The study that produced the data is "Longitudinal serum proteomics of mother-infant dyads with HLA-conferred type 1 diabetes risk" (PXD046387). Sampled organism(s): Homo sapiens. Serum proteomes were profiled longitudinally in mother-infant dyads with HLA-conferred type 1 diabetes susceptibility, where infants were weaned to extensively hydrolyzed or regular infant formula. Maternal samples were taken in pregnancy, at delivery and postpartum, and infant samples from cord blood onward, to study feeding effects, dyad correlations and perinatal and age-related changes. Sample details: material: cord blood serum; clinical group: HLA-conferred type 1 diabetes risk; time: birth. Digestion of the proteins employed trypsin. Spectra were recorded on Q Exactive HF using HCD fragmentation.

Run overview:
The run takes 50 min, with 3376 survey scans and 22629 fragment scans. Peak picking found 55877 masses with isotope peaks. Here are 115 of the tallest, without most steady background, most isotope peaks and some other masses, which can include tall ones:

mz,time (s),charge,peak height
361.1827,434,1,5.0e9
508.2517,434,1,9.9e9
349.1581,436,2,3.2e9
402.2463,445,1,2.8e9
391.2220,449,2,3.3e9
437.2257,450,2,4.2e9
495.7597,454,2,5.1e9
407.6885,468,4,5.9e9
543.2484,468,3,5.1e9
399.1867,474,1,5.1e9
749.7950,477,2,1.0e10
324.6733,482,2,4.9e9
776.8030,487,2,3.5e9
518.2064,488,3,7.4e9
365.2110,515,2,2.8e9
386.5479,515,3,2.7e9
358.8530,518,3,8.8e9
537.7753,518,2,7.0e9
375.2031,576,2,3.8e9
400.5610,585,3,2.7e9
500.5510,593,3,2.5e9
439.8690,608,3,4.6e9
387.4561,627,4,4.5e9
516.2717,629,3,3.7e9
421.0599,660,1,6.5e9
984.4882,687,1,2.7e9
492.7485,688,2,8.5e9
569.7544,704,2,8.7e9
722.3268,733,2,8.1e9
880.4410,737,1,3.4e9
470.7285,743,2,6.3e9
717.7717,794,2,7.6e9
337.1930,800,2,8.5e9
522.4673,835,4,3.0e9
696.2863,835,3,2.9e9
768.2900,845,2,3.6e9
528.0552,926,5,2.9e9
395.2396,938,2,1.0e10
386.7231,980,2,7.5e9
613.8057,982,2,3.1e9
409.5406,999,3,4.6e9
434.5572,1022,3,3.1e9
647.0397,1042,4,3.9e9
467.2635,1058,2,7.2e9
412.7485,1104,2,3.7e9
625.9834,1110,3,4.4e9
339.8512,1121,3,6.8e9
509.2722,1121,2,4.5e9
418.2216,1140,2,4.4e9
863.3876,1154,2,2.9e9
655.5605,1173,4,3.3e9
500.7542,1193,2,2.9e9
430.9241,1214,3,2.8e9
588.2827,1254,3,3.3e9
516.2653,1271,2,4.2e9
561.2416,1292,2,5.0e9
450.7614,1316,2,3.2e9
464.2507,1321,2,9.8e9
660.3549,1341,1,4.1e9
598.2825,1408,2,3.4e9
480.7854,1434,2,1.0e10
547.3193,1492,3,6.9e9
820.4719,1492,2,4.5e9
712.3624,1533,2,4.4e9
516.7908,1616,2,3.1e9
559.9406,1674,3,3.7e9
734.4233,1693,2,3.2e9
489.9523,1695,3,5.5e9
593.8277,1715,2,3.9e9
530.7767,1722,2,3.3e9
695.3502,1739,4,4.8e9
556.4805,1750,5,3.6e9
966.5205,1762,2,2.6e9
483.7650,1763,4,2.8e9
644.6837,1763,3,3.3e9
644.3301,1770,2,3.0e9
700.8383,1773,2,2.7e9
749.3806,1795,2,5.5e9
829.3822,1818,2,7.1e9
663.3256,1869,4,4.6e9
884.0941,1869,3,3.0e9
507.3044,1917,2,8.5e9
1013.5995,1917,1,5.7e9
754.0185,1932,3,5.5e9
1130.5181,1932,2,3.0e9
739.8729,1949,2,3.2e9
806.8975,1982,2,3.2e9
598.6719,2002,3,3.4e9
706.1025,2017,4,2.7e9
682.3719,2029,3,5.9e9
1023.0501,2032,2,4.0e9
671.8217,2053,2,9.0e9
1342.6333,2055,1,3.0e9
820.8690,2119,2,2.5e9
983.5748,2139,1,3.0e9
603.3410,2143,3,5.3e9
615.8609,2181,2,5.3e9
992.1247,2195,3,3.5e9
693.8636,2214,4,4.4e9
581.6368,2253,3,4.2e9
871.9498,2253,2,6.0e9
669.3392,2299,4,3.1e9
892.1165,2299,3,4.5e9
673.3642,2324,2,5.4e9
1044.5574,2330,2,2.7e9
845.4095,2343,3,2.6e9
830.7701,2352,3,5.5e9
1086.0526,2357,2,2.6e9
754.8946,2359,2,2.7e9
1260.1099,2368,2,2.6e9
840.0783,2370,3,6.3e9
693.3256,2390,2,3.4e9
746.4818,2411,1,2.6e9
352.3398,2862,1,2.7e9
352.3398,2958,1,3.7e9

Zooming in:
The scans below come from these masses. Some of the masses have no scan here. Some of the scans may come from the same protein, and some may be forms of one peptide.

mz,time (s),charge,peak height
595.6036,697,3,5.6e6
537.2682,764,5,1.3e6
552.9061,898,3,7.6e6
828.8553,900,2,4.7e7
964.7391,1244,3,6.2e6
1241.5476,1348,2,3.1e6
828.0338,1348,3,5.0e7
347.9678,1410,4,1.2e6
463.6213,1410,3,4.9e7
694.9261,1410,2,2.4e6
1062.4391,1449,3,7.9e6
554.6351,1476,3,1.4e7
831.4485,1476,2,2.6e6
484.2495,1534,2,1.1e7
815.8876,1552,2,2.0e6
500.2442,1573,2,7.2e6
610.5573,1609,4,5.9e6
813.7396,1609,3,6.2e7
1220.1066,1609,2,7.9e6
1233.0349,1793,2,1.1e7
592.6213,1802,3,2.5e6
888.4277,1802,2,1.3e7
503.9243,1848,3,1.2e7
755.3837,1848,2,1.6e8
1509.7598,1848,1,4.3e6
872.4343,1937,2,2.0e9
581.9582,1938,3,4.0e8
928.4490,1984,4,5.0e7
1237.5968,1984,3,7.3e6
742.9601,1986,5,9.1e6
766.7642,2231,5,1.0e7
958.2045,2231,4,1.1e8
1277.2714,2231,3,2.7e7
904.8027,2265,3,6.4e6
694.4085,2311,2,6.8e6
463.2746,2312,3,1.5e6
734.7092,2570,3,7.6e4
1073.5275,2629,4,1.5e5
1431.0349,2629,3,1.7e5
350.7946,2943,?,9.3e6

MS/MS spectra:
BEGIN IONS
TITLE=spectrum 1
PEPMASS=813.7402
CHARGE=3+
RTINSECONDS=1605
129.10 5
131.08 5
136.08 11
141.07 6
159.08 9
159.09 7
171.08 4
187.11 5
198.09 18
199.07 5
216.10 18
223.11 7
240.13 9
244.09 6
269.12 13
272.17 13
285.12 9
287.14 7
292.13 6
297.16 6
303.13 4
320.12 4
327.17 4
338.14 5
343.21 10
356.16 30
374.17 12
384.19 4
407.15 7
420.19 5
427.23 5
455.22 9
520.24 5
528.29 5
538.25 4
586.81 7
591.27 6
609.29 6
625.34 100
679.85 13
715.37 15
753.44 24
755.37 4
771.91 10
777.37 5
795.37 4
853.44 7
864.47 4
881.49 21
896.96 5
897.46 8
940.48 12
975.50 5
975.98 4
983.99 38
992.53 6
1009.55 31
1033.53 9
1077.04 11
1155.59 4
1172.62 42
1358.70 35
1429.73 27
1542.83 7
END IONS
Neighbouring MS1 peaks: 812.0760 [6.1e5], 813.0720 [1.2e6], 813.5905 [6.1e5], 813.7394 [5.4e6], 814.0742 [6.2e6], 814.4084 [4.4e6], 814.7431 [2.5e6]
Proposed sequence: ASQSVSSSYLAWYQQKPGQAPR
Probability correct: 0.99
Fragment ions: y(2) 272.17, y(3) 343.21, y(5) 528.29, y(6) 625.34, y(7) 753.44, y(8) 881.49, y(9) 1009.55, y(10) 1172.62, y(10)++ 586.81, y(11) 1358.70, y(11)++ 679.85, y(12) 1429.73, y(12)++ 715.37, y(13) 1542.83, y(13)++ 771.91, y(14)++ 853.44, y(15)++ 896.96, y(16)++ 940.48, y(17)++ 983.99, y(18)++ 1033.53, y(19)++ 1077.04, b(2) 159.08, b(3) 287.14, b(4) 374.17, y(8)-NH3 864.47, y(9)-NH3 992.53, y(10)-NH3 1155.59, b(2)-H2O 141.07, b(3)-H2O 269.12, b(4)-H2O 356.16, b(5)-H2O 455.22, a(2) 131.08, int SV 187.11, int SQ-H2O 198.09, int SQ 216.10, int SQS-H2O 285.12, int YQ 292.13, int QAP 297.16, int SQS 303.13, int YQQ 420.19, immonium Y 136.08, immonium W 159.09, y(15)++ M+1 897.46

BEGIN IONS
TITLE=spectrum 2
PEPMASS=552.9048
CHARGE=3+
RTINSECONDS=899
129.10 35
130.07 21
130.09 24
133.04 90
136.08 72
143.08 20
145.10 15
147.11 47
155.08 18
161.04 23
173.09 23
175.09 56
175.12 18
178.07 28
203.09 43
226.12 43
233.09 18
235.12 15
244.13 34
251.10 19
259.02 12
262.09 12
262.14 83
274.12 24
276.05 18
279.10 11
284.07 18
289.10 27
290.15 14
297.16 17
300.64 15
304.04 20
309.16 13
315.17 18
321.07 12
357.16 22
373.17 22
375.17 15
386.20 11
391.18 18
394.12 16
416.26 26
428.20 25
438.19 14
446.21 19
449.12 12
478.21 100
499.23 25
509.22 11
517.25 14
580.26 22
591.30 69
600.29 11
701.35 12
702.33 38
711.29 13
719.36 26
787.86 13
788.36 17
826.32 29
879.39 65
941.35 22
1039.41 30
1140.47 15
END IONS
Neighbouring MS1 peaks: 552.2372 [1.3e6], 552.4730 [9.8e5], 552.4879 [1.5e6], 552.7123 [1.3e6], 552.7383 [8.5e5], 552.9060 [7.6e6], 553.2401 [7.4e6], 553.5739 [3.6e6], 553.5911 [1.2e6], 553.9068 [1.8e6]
Proposed sequence: MAATAATC[Carbamidomethyl]C[Carbamidomethyl]QLSEDK
Probability correct: 0.99
Fragment ions: y(1) 147.11, y(2) 262.14, y(3) 391.18, y(4) 478.21, y(5) 591.30, y(6) 719.36, y(7) 879.39, y(8) 1039.41, y(9) 1140.47, b(2) 203.09, b(3) 274.12, b(4) 375.17, b(5) 446.21, b(6) 517.25, y(1)-H2O 129.10, y(1)-NH3 130.09, y(2)-H2O 244.13, y(3)-H2O 373.17, y(6)-H2O 701.35, y(6)-NH3 702.33, b(4)-H2O 357.16, b(5)-H2O 428.20, b(6)-H2O 499.23, a(2) 175.09, int AA 143.08, int AT-CO 145.10, int AT-H2O 155.08, int AT 173.09, int C[Carbamidomethyl]Q 289.10, int AATA 315.17, int C[Carbamidomethyl]C[Carbamidomethyl] 321.07, int C[Carbamidomethyl]C[Carbamidomethyl]Q 449.12, immonium C(cam) 133.04

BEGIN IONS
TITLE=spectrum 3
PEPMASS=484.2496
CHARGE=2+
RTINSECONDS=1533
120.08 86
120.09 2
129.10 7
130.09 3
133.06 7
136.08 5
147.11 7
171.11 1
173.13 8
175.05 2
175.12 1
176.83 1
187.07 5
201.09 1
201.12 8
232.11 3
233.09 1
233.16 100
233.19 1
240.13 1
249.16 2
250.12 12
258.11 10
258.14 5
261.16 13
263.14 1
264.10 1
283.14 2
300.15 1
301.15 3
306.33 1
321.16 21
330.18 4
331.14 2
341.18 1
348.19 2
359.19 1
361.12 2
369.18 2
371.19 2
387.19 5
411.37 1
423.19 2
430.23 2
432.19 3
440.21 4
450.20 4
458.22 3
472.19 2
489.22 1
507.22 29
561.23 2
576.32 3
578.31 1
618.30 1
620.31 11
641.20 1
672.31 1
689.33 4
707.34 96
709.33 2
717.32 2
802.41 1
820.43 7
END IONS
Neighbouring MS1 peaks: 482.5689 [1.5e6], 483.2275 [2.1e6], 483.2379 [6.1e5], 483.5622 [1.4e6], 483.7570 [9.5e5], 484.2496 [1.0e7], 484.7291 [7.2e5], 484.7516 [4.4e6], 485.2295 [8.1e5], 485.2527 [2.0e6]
Proposed sequence: FIMDSLNK
Probability correct: 0.90
Fragment ions: y(1) 147.11, y(7) 820.43, b(2) 261.16, b(4) 507.22, b(6) 707.34, y(1)-H2O 129.10, y(1)-NH3 130.09, y(7)-H2O 802.41, b(4)-H2O 489.22, b(6)-H2O 689.33, a(2) 233.16, int SL-CO 173.13, int SL 201.12, immonium F 120.08

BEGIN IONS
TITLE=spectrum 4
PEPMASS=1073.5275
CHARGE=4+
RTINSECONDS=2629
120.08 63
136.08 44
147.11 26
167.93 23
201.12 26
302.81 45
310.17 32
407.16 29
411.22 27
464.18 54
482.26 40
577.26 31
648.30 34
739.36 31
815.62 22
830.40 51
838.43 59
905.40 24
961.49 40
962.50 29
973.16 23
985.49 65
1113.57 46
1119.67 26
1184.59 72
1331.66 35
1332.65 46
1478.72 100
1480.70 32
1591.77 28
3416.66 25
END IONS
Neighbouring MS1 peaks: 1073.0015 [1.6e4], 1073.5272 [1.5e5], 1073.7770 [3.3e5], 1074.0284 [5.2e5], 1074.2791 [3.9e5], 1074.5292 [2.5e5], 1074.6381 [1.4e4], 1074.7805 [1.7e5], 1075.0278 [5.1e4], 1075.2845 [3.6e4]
Proposed sequence: NEYGIASILDSYQC[Carbamidomethyl]TAEISLADLATIFFAQFVQEATYK
Probability correct: 0.90
Fragment ions: y(1) 147.11, y(2) 310.17, y(3) 411.22, y(4) 482.26, y(6) 739.36, y(7) 838.43, y(8) 985.49, y(9) 1113.57, y(10) 1184.59, y(11) 1331.66, y(12) 1478.72, b(3) 407.16, b(4) 464.18, b(5) 577.26, b(6) 648.30, b(9) 961.49, b(8)-H2O 830.40, int SI 201.12, immonium F 120.08, immonium Y 136.08

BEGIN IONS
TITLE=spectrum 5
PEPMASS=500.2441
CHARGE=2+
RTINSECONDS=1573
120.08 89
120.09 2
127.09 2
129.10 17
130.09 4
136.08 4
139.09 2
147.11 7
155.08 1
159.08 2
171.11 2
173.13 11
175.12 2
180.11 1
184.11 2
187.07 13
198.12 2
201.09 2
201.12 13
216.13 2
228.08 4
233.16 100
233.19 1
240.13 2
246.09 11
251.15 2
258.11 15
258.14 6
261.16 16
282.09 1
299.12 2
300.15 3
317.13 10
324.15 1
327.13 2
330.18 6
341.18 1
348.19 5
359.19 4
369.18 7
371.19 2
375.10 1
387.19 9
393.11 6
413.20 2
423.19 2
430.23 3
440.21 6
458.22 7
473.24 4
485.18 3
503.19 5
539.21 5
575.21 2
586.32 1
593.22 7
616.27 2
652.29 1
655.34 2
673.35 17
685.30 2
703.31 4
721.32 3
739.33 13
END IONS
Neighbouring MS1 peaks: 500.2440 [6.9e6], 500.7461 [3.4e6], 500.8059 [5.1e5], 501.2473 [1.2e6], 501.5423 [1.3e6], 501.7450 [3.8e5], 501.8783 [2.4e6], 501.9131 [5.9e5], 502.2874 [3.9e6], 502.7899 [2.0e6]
Proposed sequence: FIM[Dioxidation]DSLNK
Probability correct: 0.40
Fragment ions: y(1) 147.11, b(2) 261.16, b(4) 539.21, b(6) 739.33, y(1)-H2O 129.10, y(1)-NH3 130.09, b(6)-H2O 721.32, a(2) 233.16, int SL-CO 173.13, int SL 201.12, immonium F 120.08

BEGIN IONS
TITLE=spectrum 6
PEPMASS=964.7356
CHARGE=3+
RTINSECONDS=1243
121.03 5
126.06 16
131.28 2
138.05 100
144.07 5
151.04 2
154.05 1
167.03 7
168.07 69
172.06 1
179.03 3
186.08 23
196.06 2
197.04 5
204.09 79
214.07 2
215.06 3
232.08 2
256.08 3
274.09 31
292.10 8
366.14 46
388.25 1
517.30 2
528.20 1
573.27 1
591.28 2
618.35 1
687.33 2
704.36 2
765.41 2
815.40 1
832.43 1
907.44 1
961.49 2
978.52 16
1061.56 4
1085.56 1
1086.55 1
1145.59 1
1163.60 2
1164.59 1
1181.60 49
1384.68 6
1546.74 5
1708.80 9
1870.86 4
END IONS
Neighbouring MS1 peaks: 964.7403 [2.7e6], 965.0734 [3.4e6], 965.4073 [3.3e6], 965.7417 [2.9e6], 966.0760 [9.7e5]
Proposed sequence: VN[Glycan:HexNAc4Hex5NeuAc1]FTEIQK
Probability correct: 0.90
Fragment ions: y(3) 388.25, y(4) 517.30, y(5) 618.35, y(6) 765.41, b(5) 591.28, b(6) 704.36, b(7) 832.43, b(5)-H2O 573.27, b(6)-NH3 687.33, b(7)-NH3 815.40, HexNAc fragment 138.05, HexNAc fragment 144.07, HexNAc-2H2O 168.07, HexNAc-H2O 186.08, HexNAc 204.09, NeuAc-H2O 274.09, NeuAc 292.10, HexHexNAc 366.14, Hex2HexNAc 528.20, Y0 978.52, Y1 1181.60, Y2 1384.68, Y3 1546.74, Y4 1708.80, Y5 1870.86

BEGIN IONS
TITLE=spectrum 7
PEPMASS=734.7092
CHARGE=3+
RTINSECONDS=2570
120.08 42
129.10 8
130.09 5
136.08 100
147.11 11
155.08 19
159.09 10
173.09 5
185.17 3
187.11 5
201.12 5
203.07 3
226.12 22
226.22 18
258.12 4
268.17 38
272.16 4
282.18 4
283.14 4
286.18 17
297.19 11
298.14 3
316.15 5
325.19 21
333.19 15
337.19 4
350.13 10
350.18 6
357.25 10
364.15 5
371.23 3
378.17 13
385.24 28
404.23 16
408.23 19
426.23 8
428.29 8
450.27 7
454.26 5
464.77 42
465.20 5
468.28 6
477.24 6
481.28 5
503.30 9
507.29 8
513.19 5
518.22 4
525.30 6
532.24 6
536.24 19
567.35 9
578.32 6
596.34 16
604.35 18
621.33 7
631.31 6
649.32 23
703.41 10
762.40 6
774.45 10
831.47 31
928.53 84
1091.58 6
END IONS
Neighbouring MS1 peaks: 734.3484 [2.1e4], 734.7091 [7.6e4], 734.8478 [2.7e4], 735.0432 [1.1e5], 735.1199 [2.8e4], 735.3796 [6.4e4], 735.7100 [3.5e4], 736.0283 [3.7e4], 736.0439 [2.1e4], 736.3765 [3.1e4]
Proposed sequence: ATLVC[Trioxidation]LISDFYPGAVTVAWK
Probability correct: 0.90
Fragment ions: y(1) 147.11, y(2) 333.19, y(3) 404.23, y(4) 503.30, y(5) 604.35, y(6) 703.41, y(7) 774.45, y(8) 831.47, y(9) 928.53, y(9)++ 464.77, y(10) 1091.58, b(2) 173.09, b(3) 286.18, b(4) 385.24, b(5) 536.24, b(6) 649.32, b(7) 762.40, y(1)-H2O 129.10, y(1)-NH3 130.09, b(2)-H2O 155.08, b(3)-H2O 268.17, b(5)-H2O 518.22, b(6)-H2O 631.31, a(4) 357.25, a(6) 621.33, int IS 201.12, int SD 203.07, int PGA 226.12, int AW 258.12, int AVT 272.16, int ISD-H2O 298.14, int ISD 316.15, int PGAV 325.19, int SDF 350.13, int LVC[Trioxidation] 364.15, int AVTV 371.23, int C[Trioxidation]LI 378.17, int TLVC[Trioxidation] 465.20, int LVC[Trioxidation]L 477.24, int PGAVTV 525.30, immonium F 120.08, immonium Y 136.08, immonium W 159.09

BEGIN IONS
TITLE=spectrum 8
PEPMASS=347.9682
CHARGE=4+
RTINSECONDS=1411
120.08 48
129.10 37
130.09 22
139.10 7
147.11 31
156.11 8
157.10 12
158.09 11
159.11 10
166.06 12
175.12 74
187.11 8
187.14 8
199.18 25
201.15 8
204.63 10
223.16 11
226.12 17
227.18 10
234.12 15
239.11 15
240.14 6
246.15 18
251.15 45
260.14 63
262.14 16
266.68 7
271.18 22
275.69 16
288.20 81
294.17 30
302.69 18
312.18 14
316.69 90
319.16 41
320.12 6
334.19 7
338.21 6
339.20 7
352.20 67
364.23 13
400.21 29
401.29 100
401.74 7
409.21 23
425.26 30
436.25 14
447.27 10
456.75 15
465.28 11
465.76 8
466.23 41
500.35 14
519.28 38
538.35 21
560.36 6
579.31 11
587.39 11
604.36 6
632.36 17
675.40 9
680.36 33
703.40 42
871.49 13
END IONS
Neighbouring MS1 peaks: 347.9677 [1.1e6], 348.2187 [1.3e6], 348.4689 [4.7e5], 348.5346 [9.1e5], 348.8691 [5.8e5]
Proposed sequence: RHPQLAVSVILR
Probability correct: 0.99
Fragment ions: y(1) 175.12, y(2) 288.20, y(3) 401.29, y(3)++ 201.15, y(4) 500.35, y(5) 587.39, b(2) 294.17, b(4) 519.28, b(4)++ 260.14, b(5) 632.36, b(5)++ 316.69, b(6) 703.40, b(6)++ 352.20, b(7)++ 401.74, y(1)-NH3 158.09, y(2)-NH3 271.18, b(3)-H2O++ 187.11, b(8)-H2O 871.49, b(8)-H2O++ 436.25, a(6) 675.40, int IL-CO 199.18, int PQ 226.12, int IL 227.18, int PQL 339.20

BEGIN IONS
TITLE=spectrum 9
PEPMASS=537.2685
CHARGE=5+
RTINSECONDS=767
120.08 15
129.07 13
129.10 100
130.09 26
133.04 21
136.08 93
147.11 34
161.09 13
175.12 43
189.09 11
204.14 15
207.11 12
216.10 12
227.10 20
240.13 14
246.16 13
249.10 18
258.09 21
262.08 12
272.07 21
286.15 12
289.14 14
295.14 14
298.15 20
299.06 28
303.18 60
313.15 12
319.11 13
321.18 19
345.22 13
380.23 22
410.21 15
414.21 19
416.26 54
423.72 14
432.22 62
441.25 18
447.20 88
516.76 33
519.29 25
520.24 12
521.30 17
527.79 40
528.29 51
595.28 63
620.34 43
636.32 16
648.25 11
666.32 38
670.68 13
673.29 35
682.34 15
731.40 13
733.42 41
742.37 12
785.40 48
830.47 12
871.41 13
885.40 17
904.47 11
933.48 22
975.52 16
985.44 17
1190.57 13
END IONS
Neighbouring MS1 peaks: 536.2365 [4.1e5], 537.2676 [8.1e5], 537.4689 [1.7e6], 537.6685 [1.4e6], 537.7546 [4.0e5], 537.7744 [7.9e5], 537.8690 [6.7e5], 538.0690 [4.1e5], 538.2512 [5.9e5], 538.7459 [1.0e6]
Proposed sequence: KC[Carbamidomethyl]SAPEPSQKPPGKPC[Carbamidomethyl]PGLAYEQR
Probability correct: 0.99
Fragment ions: y(1) 175.12, y(2) 303.18, y(3) 432.22, y(4) 595.28, y(4)++ 298.15, y(5) 666.32, y(8) 933.48, y(10) 1190.57, y(14)++ 785.40, y(18)+++ 670.68, b(2) 289.14, b(4) 447.20, b(6) 673.29, b(9) 985.44, y(2)-NH3 286.15, y(3)-H2O 414.21, y(7)-NH3++ 410.21, y(16)-H2O++ 904.47, int SQ 216.10, int PE 227.10, int PC[Carbamidomethyl] 258.09, int PSQ-H2O 295.14, int PSQ 313.15, int C[Carbamidomethyl]SA 319.11, int KPPG 380.23, int PSQK 441.25, immonium C(cam) 133.04, immonium Y 136.08

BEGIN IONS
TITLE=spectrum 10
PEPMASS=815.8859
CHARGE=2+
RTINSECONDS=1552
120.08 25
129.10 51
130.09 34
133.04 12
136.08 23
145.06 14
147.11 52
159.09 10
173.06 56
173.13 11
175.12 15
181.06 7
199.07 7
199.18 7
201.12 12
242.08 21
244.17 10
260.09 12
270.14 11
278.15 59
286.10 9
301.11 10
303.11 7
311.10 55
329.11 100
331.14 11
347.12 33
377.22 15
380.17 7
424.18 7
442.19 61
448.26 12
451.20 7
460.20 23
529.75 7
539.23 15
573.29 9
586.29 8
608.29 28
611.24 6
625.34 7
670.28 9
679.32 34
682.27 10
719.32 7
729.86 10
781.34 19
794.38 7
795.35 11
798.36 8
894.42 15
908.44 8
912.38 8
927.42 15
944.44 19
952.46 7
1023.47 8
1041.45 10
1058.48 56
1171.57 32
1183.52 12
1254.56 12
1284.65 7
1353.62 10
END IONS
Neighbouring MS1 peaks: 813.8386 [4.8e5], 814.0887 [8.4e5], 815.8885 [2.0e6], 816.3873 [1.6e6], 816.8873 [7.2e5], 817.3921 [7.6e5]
Proposed sequence: [Carbamyl]-ESSLLNQHAC[Carbamidomethyl]AVMK
Probability correct: 0.90
Fragment ions: y(1) 147.11, y(2) 278.15, y(3) 377.22, y(4) 448.26, y(5) 608.29, y(6) 679.32, y(8) 944.44, y(9) 1058.48, y(9)++ 529.75, y(10) 1171.57, y(10)++ 586.29, y(11) 1284.65, y(13)++ 729.86, b(1) 173.06, b(2) 260.09, b(3) 347.12, b(4) 460.20, b(5) 573.29, b(8) 952.46, b(10) 1183.52, b(11) 1254.56, b(12) 1353.62, y(1)-H2O 129.10, y(1)-NH3 130.09, y(8)-NH3 927.42, y(9)-NH3 1041.45, b(2)-H2O 242.08, b(3)-H2O 329.11, b(4)-H2O 442.19, b(7)-NH3 798.36, a(1) 145.06, int SL-CO 173.13, int SL 201.12, int AC[Carbamidomethyl]A 303.11, int C[Carbamidomethyl]AV 331.14, int NQH 380.17, int NQHA 451.20, immonium C(cam) 133.04

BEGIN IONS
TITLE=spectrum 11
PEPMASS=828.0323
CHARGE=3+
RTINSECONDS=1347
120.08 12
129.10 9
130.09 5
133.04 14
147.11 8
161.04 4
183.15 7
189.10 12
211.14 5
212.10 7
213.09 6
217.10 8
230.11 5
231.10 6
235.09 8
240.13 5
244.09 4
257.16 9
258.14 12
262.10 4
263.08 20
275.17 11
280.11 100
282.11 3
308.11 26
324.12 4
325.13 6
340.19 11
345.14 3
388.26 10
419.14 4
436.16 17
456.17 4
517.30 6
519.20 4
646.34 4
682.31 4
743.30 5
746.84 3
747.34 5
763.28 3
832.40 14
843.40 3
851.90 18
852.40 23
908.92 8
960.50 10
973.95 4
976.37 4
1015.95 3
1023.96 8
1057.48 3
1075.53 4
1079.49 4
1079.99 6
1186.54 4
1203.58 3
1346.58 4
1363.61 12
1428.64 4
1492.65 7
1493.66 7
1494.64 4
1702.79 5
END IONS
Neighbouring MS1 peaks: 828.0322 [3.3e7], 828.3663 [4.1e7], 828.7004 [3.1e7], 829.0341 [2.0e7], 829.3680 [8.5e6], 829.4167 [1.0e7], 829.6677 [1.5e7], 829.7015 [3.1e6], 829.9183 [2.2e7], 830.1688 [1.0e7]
Proposed sequence: C[Carbamidomethyl]FQTENPLEC[Carbamidomethyl]QDKGEEELQK
Probability correct: 0.99
Fragment ions: y(1) 147.11, y(2) 275.17, y(3) 388.26, y(4) 517.30, y(5) 646.34, y(7) 832.40, y(8) 960.50, y(9) 1075.53, y(10) 1203.58, y(11) 1363.61, y(11)++ 682.31, y(12) 1492.65, y(12)++ 746.84, y(14) 1702.79, y(14)++ 851.90, y(15)++ 908.92, y(17)++ 1023.96, b(2) 308.11, b(3) 436.16, y(1)-H2O 129.10, y(1)-NH3 130.09, y(2)-H2O 257.16, y(2)-NH3 258.14, y(11)-NH3 1346.58, y(14)-NH3++ 843.40, y(18)-NH3++ 1079.49, b(3)-NH3 419.14, b(4)-H2O 519.20, b(6)-NH3 763.28, a(1) 133.04, a(2) 280.11, int PL-CO 183.15, int PL 211.14, int NP 212.10, int TE-H2O 213.09, int QT 230.11, int TE 231.10, int EN 244.09, int PLE 340.19, int TEN 345.14, int PLEC[Carbamidomethyl]QD 743.30, immonium F 120.08, y(12)++ M+1 747.34, y(14)++ M+1 852.40, y(18)-NH3++ M+1 1079.99, y(12) M+1 1493.66

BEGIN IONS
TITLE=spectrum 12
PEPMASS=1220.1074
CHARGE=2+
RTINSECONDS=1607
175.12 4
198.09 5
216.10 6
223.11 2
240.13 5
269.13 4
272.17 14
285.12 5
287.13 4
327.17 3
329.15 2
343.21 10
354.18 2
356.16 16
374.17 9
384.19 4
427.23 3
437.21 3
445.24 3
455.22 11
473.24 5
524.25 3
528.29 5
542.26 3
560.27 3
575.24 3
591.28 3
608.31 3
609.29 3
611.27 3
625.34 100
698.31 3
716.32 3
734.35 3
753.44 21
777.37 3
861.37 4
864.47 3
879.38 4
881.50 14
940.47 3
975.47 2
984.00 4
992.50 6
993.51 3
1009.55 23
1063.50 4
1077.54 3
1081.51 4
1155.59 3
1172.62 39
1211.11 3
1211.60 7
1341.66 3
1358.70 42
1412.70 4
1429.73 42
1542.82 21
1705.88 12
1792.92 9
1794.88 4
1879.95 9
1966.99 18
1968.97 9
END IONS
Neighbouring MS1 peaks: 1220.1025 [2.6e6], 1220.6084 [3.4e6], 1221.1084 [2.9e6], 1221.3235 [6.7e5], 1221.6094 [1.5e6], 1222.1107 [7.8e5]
The same neutral mass as scan 1, in a different charge state and at about the same time. Shared peaks include that scan's y(8), y(9), y(10), y(11), y(12), y(13), y(16)++ and y(17)++.
Proposed sequence: ASQSVSSSYLAWYQQKPGQAPR
Probability correct: 0.99
Fragment ions: y(1) 175.12, y(2) 272.17, y(3) 343.21, y(5) 528.29, y(6) 625.34, y(7) 753.44, y(8) 881.50, y(9) 1009.55, y(10) 1172.62, y(11) 1358.70, y(12) 1429.73, y(13) 1542.82, y(14) 1705.88, y(15) 1792.92, y(16) 1879.95, y(16)++ 940.47, y(17) 1966.99, y(17)++ 984.00, b(3) 287.13, b(4) 374.17, b(5) 473.24, b(6) 560.27, b(11) 1081.51, y(6)-NH3 608.31, y(8)-NH3 864.47, y(10)-NH3 1155.59, y(11)-NH3 1341.66, y(12)-NH3 1412.70, y(17)-NH3++ 975.47, b(3)-H2O 269.13, b(4)-H2O 356.16, b(5)-H2O 455.22, b(6)-H2O 542.26, b(8)-H2O 716.32, b(9)-H2O 879.38, b(11)-H2O 1063.50, a(5) 445.24, precursor-H2O++ 1211.11, precursor-NH3++ 1211.60, int SQ-H2O 198.09, int SQ 216.10, int PGQA 354.18

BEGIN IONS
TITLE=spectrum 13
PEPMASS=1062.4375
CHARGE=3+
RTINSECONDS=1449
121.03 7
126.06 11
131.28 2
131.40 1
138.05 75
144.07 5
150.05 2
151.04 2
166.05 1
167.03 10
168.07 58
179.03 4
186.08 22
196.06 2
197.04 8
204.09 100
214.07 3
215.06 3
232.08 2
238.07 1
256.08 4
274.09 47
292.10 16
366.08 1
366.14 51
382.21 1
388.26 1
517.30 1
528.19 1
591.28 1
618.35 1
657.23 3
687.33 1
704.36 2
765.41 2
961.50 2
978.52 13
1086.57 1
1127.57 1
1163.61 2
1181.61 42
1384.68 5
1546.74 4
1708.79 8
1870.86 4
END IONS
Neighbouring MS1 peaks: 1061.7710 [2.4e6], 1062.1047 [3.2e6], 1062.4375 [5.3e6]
Proposed sequence: VN[Glycan:HexNAc4Hex5NeuAc2]FTEIQK via the M+2 peak
Probability correct: 0.90
Fragment ions: y(3) 388.26, y(4) 517.30, y(5) 618.35, y(6) 765.41, b(5) 591.28, b(6) 704.36, b(6)-NH3 687.33, HexNAc fragment 138.05, HexNAc fragment 144.07, HexNAc-2H2O 168.07, HexNAc-H2O 186.08, HexNAc 204.09, NeuAc-H2O 274.09, NeuAc 292.10, HexHexNAc 366.14, Hex2HexNAc 528.19, HexHexNAcNeuAc 657.23, Y0 978.52, Y1 1181.61, Y2 1384.68, Y3 1546.74, Y4 1708.79, Y5 1870.86

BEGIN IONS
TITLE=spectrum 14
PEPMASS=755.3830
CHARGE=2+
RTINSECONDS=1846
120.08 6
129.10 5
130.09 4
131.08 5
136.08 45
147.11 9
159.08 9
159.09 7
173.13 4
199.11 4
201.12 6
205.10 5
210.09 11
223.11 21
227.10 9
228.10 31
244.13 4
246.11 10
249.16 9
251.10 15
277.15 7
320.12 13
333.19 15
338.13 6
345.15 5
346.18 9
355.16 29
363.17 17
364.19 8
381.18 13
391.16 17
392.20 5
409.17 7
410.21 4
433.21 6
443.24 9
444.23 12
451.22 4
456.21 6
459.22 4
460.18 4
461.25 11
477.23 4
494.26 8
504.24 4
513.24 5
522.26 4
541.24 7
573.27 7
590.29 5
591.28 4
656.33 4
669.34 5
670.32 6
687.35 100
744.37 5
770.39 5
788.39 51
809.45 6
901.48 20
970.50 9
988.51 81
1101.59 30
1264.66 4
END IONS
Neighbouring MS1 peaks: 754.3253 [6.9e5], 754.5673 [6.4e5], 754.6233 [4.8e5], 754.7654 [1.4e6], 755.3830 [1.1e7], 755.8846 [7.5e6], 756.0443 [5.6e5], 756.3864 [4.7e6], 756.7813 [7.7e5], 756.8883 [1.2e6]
Proposed sequence: ASSYLSLTPEQWK
Probability correct: 0.99
Fragment ions: y(1) 147.11, y(2) 333.19, y(3) 461.25, y(4) 590.29, y(5) 687.35, y(6) 788.39, y(7) 901.48, y(8) 988.51, y(9) 1101.59, y(10) 1264.66, b(2) 159.08, b(3) 246.11, b(4) 409.17, b(5) 522.26, y(1)-H2O 129.10, y(1)-NH3 130.09, y(3)-H2O 443.24, y(3)-NH3 444.23, y(4)-NH3 573.27, y(5)-H2O 669.34, y(5)-NH3 670.32, y(8)-H2O 970.50, b(3)-H2O 228.10, b(4)-H2O 391.16, b(5)-H2O 504.24, b(6)-H2O 591.28, a(2) 131.08, a(4) 381.18, a(5) 494.26, int LS-CO 173.13, int TP 199.11, int LS 201.12, int SY-CO 223.11, int PE 227.10, int YL-CO 249.16, int SY 251.10, int YL 277.15, int SSY-H2O 320.12, int SSY 338.13, int PEQ 355.16, int SSYL 451.22, int TPEQ 456.21, int PEQW 541.24, immonium Y 136.08, immonium W 159.09

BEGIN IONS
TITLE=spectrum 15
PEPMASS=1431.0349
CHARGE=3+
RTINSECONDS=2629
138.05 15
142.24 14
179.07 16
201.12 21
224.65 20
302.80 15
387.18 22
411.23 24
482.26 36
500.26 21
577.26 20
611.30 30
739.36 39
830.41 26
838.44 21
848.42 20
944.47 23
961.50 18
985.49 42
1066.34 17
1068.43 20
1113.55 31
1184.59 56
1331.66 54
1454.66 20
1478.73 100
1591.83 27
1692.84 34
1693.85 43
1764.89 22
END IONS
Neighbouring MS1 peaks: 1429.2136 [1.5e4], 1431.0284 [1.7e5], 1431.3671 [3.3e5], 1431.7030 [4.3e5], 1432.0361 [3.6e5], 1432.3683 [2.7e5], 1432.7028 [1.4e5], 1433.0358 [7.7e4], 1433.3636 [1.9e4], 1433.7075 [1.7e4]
Same neutral mass as scan 4, in a different charge state and at about the same time. The peaks in common include scan 4's y(4), y(6), y(7), y(8), y(9), y(10), y(11) and y(12).
Proposed sequence: NEYGIASILDSYQC[Carbamidomethyl]TAEISLADLATIFFAQFVQEATYK
Probability correct: 0.90
Fragment ions: y(3) 411.23, y(4) 482.26, y(5) 611.30, y(6) 739.36, y(7) 838.44, y(8) 985.49, y(9) 1113.55, y(10) 1184.59, y(11) 1331.66, y(12) 1478.73, y(13) 1591.83, y(14) 1692.84, b(5) 577.26, b(8) 848.42, b(9) 961.50, b(13) 1454.66, b(8)-H2O 830.41, b(9)-NH3 944.47, int SI 201.12, int SLAD 387.18, y(14) M+1 1693.85

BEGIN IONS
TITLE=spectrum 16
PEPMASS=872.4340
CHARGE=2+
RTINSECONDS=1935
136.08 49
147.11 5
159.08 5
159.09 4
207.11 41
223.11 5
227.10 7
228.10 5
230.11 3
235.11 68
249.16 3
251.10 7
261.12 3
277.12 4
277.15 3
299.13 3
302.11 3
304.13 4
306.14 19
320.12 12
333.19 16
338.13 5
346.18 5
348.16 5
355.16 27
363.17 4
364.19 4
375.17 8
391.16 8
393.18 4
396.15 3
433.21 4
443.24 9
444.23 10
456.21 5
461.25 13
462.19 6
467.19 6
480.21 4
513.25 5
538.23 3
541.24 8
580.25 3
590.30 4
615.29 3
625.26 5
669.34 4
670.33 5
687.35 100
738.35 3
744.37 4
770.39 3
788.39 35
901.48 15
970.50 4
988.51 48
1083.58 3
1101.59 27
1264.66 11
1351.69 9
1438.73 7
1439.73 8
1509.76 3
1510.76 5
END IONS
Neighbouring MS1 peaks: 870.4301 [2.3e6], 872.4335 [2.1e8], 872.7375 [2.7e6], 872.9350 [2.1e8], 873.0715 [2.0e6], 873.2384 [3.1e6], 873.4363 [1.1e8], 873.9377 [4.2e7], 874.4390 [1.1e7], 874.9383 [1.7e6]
Against scan 14, this peptide measures about 234.10 Da heavier. Shared peaks include scan 14's y(3), y(4), y(5), y(6), y(7), y(8), y(9) and y(10). Shifted by that mass: scan 14's b(2) to 393.18 (b(4) here), b(3) to 480.21 (b(5) here).
Proposed sequence: YAASSYLSLTPEQWK
Probability correct: 0.99
Fragment ions: y(1) 147.11, y(2) 333.19, y(3) 461.25, y(4) 590.30, y(5) 687.35, y(6) 788.39, y(7) 901.48, y(8) 988.51, y(9) 1101.59, y(10) 1264.66, y(11) 1351.69, y(12) 1438.73, y(13) 1509.76, b(2) 235.11, b(3) 306.14, b(4) 393.18, b(5) 480.21, y(3)-H2O 443.24, y(5)-H2O 669.34, y(6)-H2O 770.39, y(8)-H2O 970.50, y(9)-H2O 1083.58, b(4)-H2O 375.17, b(6)-H2O 625.26, b(7)-H2O 738.35, a(2) 207.11, int AS 159.08, int SY-CO 223.11, int PE 227.10, int AAS 230.11, int YL-CO 249.16, int SY 251.10, int YL 277.15, int SSY-H2O 320.12, int SSY 338.13, int PEQ 355.16, int TPEQ 456.21, int PEQW 541.24, immonium Y 136.08, immonium W 159.09, y(12) M+1 1439.73, y(13) M+1 1510.76

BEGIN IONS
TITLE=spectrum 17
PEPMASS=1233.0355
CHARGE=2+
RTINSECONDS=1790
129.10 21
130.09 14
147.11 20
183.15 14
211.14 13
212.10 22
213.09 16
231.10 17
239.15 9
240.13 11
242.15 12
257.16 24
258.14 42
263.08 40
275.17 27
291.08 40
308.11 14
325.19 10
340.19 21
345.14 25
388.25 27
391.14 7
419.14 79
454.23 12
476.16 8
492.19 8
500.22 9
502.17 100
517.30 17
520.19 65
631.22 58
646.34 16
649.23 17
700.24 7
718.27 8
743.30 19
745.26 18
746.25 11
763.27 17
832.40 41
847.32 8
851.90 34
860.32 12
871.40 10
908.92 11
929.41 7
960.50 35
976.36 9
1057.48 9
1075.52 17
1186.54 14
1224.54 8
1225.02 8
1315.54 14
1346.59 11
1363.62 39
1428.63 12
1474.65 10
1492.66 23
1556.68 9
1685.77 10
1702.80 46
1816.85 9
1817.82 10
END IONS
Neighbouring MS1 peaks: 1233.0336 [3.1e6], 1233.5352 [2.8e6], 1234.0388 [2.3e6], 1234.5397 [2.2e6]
Compared with scan 11, the neutral mass is about 17.02 Da lighter. Shared peaks include that scan's y(7), y(8), y(9), y(11), y(12), y(14), y(14)++ and y(15)++. Moved by the same mass: scan 11's b(2) to 291.08, b(3) to 419.14.
Proposed sequence: C[Pyro-carbamidomethyl]FQTENPLEC[Carbamidomethyl]QDKGEEELQK
Probability correct: 0.75
Fragment ions: y(1) 147.11, y(2) 275.17, y(3) 388.25, y(4) 517.30, y(5) 646.34, y(7) 832.40, y(8) 960.50, y(9) 1075.52, y(11) 1363.62, y(12) 1492.66, y(14) 1702.80, y(14)++ 851.90, y(15) 1816.85, y(15)++ 908.92, b(2) 291.08, b(3) 419.14, b(4) 520.19, b(5) 649.23, b(6) 763.27, b(7) 860.32, y(1)-H2O 129.10, y(1)-NH3 130.09, y(2)-H2O 257.16, y(2)-NH3 258.14, y(11)-NH3 1346.59, y(12)-H2O 1474.65, y(14)-NH3 1685.77, b(4)-H2O 502.17, b(5)-H2O 631.22, b(6)-H2O 745.26, a(2) 263.08, a(3) 391.14, a(4) 492.19, int PL-CO 183.15, int PL 211.14, int NP 212.10, int TE-H2O 213.09, int TE 231.10, int LQ 242.15, int NPL 325.19, int PLE 340.19, int TEN 345.14, int ENPL 454.23, int PLEC[Carbamidomethyl] 500.22, int PLEC[Carbamidomethyl]QD 743.30

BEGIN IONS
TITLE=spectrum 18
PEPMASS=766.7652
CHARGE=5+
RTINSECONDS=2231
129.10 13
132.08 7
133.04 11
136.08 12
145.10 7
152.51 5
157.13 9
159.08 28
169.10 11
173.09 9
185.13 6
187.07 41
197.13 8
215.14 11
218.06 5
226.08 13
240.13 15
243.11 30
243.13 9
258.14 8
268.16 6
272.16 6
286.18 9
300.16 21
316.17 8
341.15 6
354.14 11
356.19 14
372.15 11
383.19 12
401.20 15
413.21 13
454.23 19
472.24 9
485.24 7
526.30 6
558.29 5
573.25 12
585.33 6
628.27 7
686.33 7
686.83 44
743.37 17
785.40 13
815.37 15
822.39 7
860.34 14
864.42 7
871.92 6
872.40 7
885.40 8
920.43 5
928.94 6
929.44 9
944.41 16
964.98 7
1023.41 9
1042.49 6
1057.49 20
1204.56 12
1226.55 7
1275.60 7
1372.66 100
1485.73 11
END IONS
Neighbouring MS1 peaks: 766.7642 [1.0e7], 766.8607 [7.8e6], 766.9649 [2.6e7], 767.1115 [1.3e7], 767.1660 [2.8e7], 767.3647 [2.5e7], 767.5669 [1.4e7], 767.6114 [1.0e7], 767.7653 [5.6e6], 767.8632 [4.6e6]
Proposed sequence: DALTAIEKPTGDEQSSGC[Carbamidomethyl]LENQLPAFLEELC[Carbamidomethyl]HEK
Probability correct: 0.99
Fragment ions: y(3) 413.21, y(4) 573.25, y(5) 686.33, y(6) 815.37, y(7) 944.41, y(8) 1057.49, y(9) 1204.56, y(10) 1275.60, y(11) 1372.66, y(11)++ 686.83, y(12) 1485.73, y(12)++ 743.37, y(14)++ 864.42, y(15)++ 928.94, b(2) 187.07, b(3) 300.16, b(4) 401.20, b(5) 472.24, b(6) 585.33, b(16)++ 822.39, y(1)-H2O 129.10, y(2)-H2O 258.14, y(15)-NH3++ 920.43, b(4)-H2O 383.19, b(5)-H2O 454.23, a(2) 159.08, a(3) 272.16, int TA-CO 145.10, int AL-CO 157.13, int PA 169.10, int TA 173.09, int AL 185.13, int LT-H2O 197.13, int LT 215.14, int GC[Carbamidomethyl] 218.06, int NQ 243.11, int IE 243.13, int ALT-H2O 268.16, int ALT 286.18, int PAF 316.17, int ENQ-H2O 354.14, int NQL 356.19, int ENQ 372.15, int LENQ 485.24, int PAFLE 558.29, immonium C(cam) 133.04, y(15)++ M+1 929.44

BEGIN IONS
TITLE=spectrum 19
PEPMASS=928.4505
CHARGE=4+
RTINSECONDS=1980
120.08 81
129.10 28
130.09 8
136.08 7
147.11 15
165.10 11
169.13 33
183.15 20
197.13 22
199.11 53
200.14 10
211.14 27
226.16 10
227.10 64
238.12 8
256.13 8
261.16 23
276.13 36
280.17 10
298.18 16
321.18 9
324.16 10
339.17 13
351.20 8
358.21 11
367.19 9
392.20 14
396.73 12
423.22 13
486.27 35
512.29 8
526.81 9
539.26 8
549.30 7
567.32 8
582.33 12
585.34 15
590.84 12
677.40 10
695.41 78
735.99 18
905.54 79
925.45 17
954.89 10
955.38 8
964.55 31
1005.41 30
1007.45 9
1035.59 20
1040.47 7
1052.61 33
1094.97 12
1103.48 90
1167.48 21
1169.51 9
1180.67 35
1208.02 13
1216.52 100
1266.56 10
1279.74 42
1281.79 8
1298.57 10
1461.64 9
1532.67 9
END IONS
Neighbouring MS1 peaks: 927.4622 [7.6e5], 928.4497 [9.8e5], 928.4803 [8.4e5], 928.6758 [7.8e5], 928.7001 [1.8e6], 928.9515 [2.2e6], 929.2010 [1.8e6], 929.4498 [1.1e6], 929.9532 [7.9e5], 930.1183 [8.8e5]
Proposed sequence: KPTPASIPLFQVPEPVTSC[Carbamidomethyl]EAYEEDRETFMNK
Probability correct: 0.99
Fragment ions: y(1) 147.11, y(2) 261.16, y(3) 392.20, y(4) 539.26, y(7) 925.45, y(8) 1040.47, y(10) 1298.57, y(11) 1461.64, y(12) 1532.67, y(15)++ 954.89, y(16)++ 1005.41, y(18)++ 1103.48, y(18)+++ 735.99, y(20)++ 1216.52, b(2) 226.16, b(6) 582.33, b(7) 695.41, b(8)++ 396.73, b(9) 905.54, b(10) 1052.61, b(10)++ 526.81, b(11) 1180.67, b(11)++ 590.84, b(12) 1279.74, y(1)-H2O 129.10, y(1)-NH3 130.09, y(18)-NH3++ 1094.97, y(20)-NH3++ 1208.02, b(7)-H2O 677.40, b(10)-NH3 1035.59, int VP-CO 169.13, int IP-CO 183.15, int VP 197.13, int PT 199.11, int IP 211.14, int PE 227.10, int PAS-H2O 238.12, int PAS 256.13, int FQ 276.13, int SIP-H2O 280.17, int SIP 298.18, int PEP 324.16, int PLF 358.21, int PTPA 367.19, int VPEP 423.22, int PLFQ 486.27, int PTPASI 567.32, int PLFQV 585.34, immonium F 120.08, immonium Y 136.08

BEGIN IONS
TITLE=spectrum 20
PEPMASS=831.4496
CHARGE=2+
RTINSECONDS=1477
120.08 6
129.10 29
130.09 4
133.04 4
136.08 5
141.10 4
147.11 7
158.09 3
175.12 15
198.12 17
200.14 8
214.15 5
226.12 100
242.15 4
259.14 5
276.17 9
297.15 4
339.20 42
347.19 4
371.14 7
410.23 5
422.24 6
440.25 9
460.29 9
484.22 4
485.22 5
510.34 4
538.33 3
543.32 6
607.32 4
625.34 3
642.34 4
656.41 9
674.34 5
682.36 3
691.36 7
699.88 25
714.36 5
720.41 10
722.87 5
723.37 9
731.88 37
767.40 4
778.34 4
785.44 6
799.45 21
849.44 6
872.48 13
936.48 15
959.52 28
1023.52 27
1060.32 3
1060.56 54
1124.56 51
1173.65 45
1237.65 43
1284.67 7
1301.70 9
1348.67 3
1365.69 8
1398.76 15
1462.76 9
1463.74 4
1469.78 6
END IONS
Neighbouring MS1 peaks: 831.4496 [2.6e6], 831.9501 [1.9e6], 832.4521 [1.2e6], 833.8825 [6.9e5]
Proposed sequence: KAPQLTSSELM[Oxidation]AITR
Probability correct: 0.99
Fragment ions: y(1) 175.12, y(2) 276.17, y(4) 460.29, y(5) 607.32, y(6) 720.41, y(7) 849.44, y(8) 936.48, y(9) 1023.52, y(10) 1124.56, y(11) 1237.65, y(12) 1365.69, y(13) 1462.76, y(13)++ 731.88, y(14)++ 767.40, b(2) 200.14, b(5) 538.33, y(1)-NH3 158.09, y(2)-NH3 259.14, y(6)-CH4SO 656.41, y(8)-CH4SO 872.48, y(9)-CH4SO 959.52, y(10)-CH4SO 1060.56, y(11)-CH4SO 1173.65, y(12)-CH4SO 1301.70, y(12)-NH3 1348.67, y(12)-H2O++ 674.34, y(13)-CH4SO 1398.76, y(13)-CH4SO++ 699.88, y(13)-H2O++ 722.87, y(13)-NH3++ 723.37, b(14)-H2O 1469.78, a(5) 510.34, precursor-CH4SO++ 799.45, int APQ 297.15, int PQL 339.20, int PQLT 440.25

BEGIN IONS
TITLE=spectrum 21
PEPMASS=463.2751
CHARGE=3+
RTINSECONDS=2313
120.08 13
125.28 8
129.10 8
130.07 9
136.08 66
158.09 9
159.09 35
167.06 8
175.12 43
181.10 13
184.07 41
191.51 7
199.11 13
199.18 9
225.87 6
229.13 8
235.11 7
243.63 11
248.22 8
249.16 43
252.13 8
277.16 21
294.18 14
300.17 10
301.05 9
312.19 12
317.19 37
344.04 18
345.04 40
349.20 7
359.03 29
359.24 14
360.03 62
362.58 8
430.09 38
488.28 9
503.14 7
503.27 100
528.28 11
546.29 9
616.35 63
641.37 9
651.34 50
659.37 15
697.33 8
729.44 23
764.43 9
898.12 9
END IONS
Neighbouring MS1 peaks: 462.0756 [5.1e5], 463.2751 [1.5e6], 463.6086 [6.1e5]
Proposed sequence: LYAPTILLWAAR
Probability correct: 0.99
Fragment ions: y(1) 175.12, y(3) 317.19, y(4) 503.27, y(5) 616.35, y(6) 729.44, b(2) 277.16, b(5) 546.29, b(6) 659.37, y(1)-NH3 158.09, y(2)-NH3 229.13, y(3)-NH3 300.17, y(4)-NH3++ 243.63, b(5)-H2O 528.28, b(6)-H2O 641.37, a(2) 249.16, int PT-H2O 181.10, int PT 199.11, int PTI-H2O 294.18, int PTI 312.19, immonium Y 136.08, immonium W 159.09

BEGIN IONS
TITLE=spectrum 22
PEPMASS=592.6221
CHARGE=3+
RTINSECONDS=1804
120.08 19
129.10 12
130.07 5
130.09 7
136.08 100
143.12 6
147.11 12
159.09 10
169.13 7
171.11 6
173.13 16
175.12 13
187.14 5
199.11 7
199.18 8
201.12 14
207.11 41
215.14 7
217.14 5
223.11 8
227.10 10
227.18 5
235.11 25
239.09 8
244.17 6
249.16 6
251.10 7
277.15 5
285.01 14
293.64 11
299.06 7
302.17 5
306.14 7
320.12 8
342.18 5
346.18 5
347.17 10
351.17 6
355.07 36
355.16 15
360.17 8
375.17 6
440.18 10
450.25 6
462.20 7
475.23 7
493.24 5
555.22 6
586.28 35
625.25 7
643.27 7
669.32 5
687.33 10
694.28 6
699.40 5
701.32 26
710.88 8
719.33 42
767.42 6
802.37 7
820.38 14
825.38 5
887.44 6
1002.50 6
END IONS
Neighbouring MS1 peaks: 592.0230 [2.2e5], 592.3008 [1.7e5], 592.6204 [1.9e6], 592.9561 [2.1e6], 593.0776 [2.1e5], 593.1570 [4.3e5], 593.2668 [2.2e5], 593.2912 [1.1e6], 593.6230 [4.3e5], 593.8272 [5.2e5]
Against scan 16, the neutral mass is about 31.99 Da heavier. Shared peaks include scan 16's b(2), b(3) and y(1). Shifted by that mass: that scan's y(3) to 493.24, y(5) to 719.33, y(6) to 820.38.
Proposed sequence: YAASSYLSLTPEQW[Dioxidation]K
Probability correct: 0.90
Fragment ions: y(1) 147.11, y(3) 493.24, y(5) 719.33, y(5)++ 360.17, y(6) 820.38, b(2) 235.11, b(3) 306.14, b(6) 643.27, y(1)-H2O 129.10, y(1)-NH3 130.09, y(3)-H2O 475.23, y(5)-H2O 701.32, y(5)-H2O++ 351.17, y(6)-H2O 802.37, b(4)-H2O 375.17, b(5)-H2O 462.20, b(8)-H2O 825.38, a(2) 207.11, int TP-CO 171.11, int LS-CO 173.13, int LT-CO 187.14, int TP 199.11, int LS 201.12, int LT 215.14, int SY-CO 223.11, int PE 227.10, int YL-CO 249.16, int SY 251.10, int YL 277.15, int SLT 302.17, int PEQ 355.16, immonium Y 136.08, immonium W 159.09

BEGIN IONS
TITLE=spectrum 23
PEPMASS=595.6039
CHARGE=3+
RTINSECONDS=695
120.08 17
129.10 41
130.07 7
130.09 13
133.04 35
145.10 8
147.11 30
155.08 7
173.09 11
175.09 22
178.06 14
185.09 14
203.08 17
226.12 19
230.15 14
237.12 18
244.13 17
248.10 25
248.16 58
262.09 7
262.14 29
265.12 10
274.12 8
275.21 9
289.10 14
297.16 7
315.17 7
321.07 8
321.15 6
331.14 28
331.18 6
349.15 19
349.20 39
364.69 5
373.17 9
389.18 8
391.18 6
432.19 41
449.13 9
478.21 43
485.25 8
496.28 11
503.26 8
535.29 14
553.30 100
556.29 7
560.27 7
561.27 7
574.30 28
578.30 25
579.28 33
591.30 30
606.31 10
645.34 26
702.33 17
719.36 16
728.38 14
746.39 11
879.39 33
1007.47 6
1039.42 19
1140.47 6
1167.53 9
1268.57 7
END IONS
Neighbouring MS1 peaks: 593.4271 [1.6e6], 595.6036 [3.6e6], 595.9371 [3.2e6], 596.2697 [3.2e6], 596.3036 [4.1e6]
Compared with scan 2, the neutral mass is about 128.10 Da heavier. Recurring here: that scan's y(2), y(3), y(4), y(5), y(6), y(7), y(8) and y(9). Shifted by that mass: scan 2's b(2) to 331.18 (b(3) here), b(4) to 503.26 (b(5) here), b(5) to 574.30 (b(6) here), b(6) to 645.34 (b(7) here).
Proposed sequence: KMAATAATC[Carbamidomethyl]C[Carbamidomethyl]QLSEDK
Probability correct: 0.99
Fragment ions: y(1) 147.11, y(2) 262.14, y(3) 391.18, y(4) 478.21, y(5) 591.30, y(6) 719.36, y(7) 879.39, y(8) 1039.42, y(9) 1140.47, b(3) 331.18, b(5) 503.26, b(6) 574.30, b(7) 645.34, b(8) 746.39, y(1)-H2O 129.10, y(1)-NH3 130.09, y(2)-H2O 244.13, y(3)-H2O 373.17, y(6)-NH3 702.33, b(5)-H2O 485.25, b(6)-H2O 556.29, b(8)-H2O 728.38, b(8)-H2O++ 364.69, int MAA 274.12, int AATA 315.17, int C[Carbamidomethyl]C[Carbamidomethyl]Q 449.13, immonium C(cam) 133.04

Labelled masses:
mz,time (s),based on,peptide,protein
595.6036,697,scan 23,KMAATAATC[Carbamidomethyl]C[Carbamidomethyl]QLSEDK,AFP
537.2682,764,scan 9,KC[Carbamidomethyl]SAPEPSQKPPGKPC[Carbamidomethyl]PGLAYEQR,CFP
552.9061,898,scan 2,MAATAATC[Carbamidomethyl]C[Carbamidomethyl]QLSEDK,AFP
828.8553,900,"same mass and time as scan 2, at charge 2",MAATAATC[Carbamidomethyl]C[Carbamidomethyl]QLSEDK,AFP
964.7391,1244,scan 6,VN[Glycan:HexNAc4Hex5NeuAc1]FTEIQK,AFP
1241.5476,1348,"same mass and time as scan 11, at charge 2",C[Carbamidomethyl]FQTENPLEC[Carbamidomethyl]QDKGEEELQK,AFP
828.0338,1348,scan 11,C[Carbamidomethyl]FQTENPLEC[Carbamidomethyl]QDKGEEELQK,AFP
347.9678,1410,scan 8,RHPQLAVSVILR,AFP
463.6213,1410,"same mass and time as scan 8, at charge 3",RHPQLAVSVILR,AFP
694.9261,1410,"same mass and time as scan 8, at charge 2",RHPQLAVSVILR,AFP
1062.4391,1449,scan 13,VN[Glycan:HexNAc4Hex5NeuAc2]FTEIQK via the M+2 peak,AFP
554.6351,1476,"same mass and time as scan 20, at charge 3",KAPQLTSSELM[Oxidation]AITR,AFP
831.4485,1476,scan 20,KAPQLTSSELM[Oxidation]AITR,AFP
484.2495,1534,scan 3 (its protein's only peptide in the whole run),FIMDSLNK,IFT81 (rests on one peptide)
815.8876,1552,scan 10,[Carbamyl]-ESSLLNQHAC[Carbamidomethyl]AVMK,AFP
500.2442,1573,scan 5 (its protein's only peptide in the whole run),FIM[Dioxidation]DSLNK (only a guess),"IFT81, if the peptide is right (rests on one peptide)"
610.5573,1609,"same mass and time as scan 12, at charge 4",ASQSVSSSYLAWYQQKPGQAPR,IGKV3-20
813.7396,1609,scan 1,ASQSVSSSYLAWYQQKPGQAPR,IGKV3-20
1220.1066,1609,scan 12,ASQSVSSSYLAWYQQKPGQAPR,IGKV3-20
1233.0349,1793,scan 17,C[Pyro-carbamidomethyl]FQTENPLEC[Carbamidomethyl]QDKGEEELQK (uncertain),"AFP, if the peptide is right"
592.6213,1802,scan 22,YAASSYLSLTPEQW[Dioxidation]K,Immunoglobulin lambda-1 light chain (P0DOX8) (or a close relative)
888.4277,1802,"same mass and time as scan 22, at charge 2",YAASSYLSLTPEQW[Dioxidation]K,Immunoglobulin lambda-1 light chain (P0DOX8) (or a close relative)
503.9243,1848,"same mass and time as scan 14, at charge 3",ASSYLSLTPEQWK,Immunoglobulin lambda-1 light chain (P0DOX8) (or a close relative)
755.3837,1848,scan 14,ASSYLSLTPEQWK,Immunoglobulin lambda-1 light chain (P0DOX8) (or a close relative)
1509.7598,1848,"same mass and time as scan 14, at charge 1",ASSYLSLTPEQWK,Immunoglobulin lambda-1 light chain (P0DOX8) (or a close relative)
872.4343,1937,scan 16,YAASSYLSLTPEQWK,Immunoglobulin lambda-1 light chain (P0DOX8) (or a close relative)
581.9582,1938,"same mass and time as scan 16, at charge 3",YAASSYLSLTPEQWK,Immunoglobulin lambda-1 light chain (P0DOX8) (or a close relative)
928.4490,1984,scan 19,KPTPASIPLFQVPEPVTSC[Carbamidomethyl]EAYEEDRETFMNK,AFP
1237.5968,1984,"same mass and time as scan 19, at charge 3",KPTPASIPLFQVPEPVTSC[Carbamidomethyl]EAYEEDRETFMNK,AFP
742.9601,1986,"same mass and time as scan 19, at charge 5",KPTPASIPLFQVPEPVTSC[Carbamidomethyl]EAYEEDRETFMNK,AFP
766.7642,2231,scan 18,DALTAIEKPTGDEQSSGC[Carbamidomethyl]LENQLPAFLEELC[Carbamidomethyl]HEK,AFP
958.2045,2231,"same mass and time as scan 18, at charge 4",DALTAIEKPTGDEQSSGC[Carbamidomethyl]LENQLPAFLEELC[Carbamidomethyl]HEK,AFP
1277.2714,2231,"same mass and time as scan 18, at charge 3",DALTAIEKPTGDEQSSGC[Carbamidomethyl]LENQLPAFLEELC[Carbamidomethyl]HEK,AFP
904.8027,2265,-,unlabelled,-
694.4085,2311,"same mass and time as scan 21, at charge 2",LYAPTILLWAAR,AFP
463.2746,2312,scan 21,LYAPTILLWAAR,AFP
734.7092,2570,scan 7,ATLVC[Trioxidation]LISDFYPGAVTVAWK,Immunoglobulin lambda-1 light chain (P0DOX8) (or a close relative)
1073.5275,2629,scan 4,NEYGIASILDSYQC[Carbamidomethyl]TAEISLADLATIFFAQFVQEATYK,AFP
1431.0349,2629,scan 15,NEYGIASILDSYQC[Carbamidomethyl]TAEISLADLATIFFAQFVQEATYK,AFP
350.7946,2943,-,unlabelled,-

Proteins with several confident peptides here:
- Scans 2, 4, 6, 8, 10, 11, 13, 15, 18, 19, 20, 21 and 23: 11 peptides of Alpha-fetoprotein (AFP, P02771). These scans cover residues 24-61, 69-102, 130-161, 173-184, 215-228, 250-257, 361-372, 384-403 and 438-468 of its 609 residues. Scan 17 may belong here too.
- Scans 7, 14, 16 and 22: 3 peptides of Immunoglobulin lambda-1 light chain (P0DOX8). These scans cover residues 134-153 and 176-190 of its 216 residues. Each could also come from a close relative.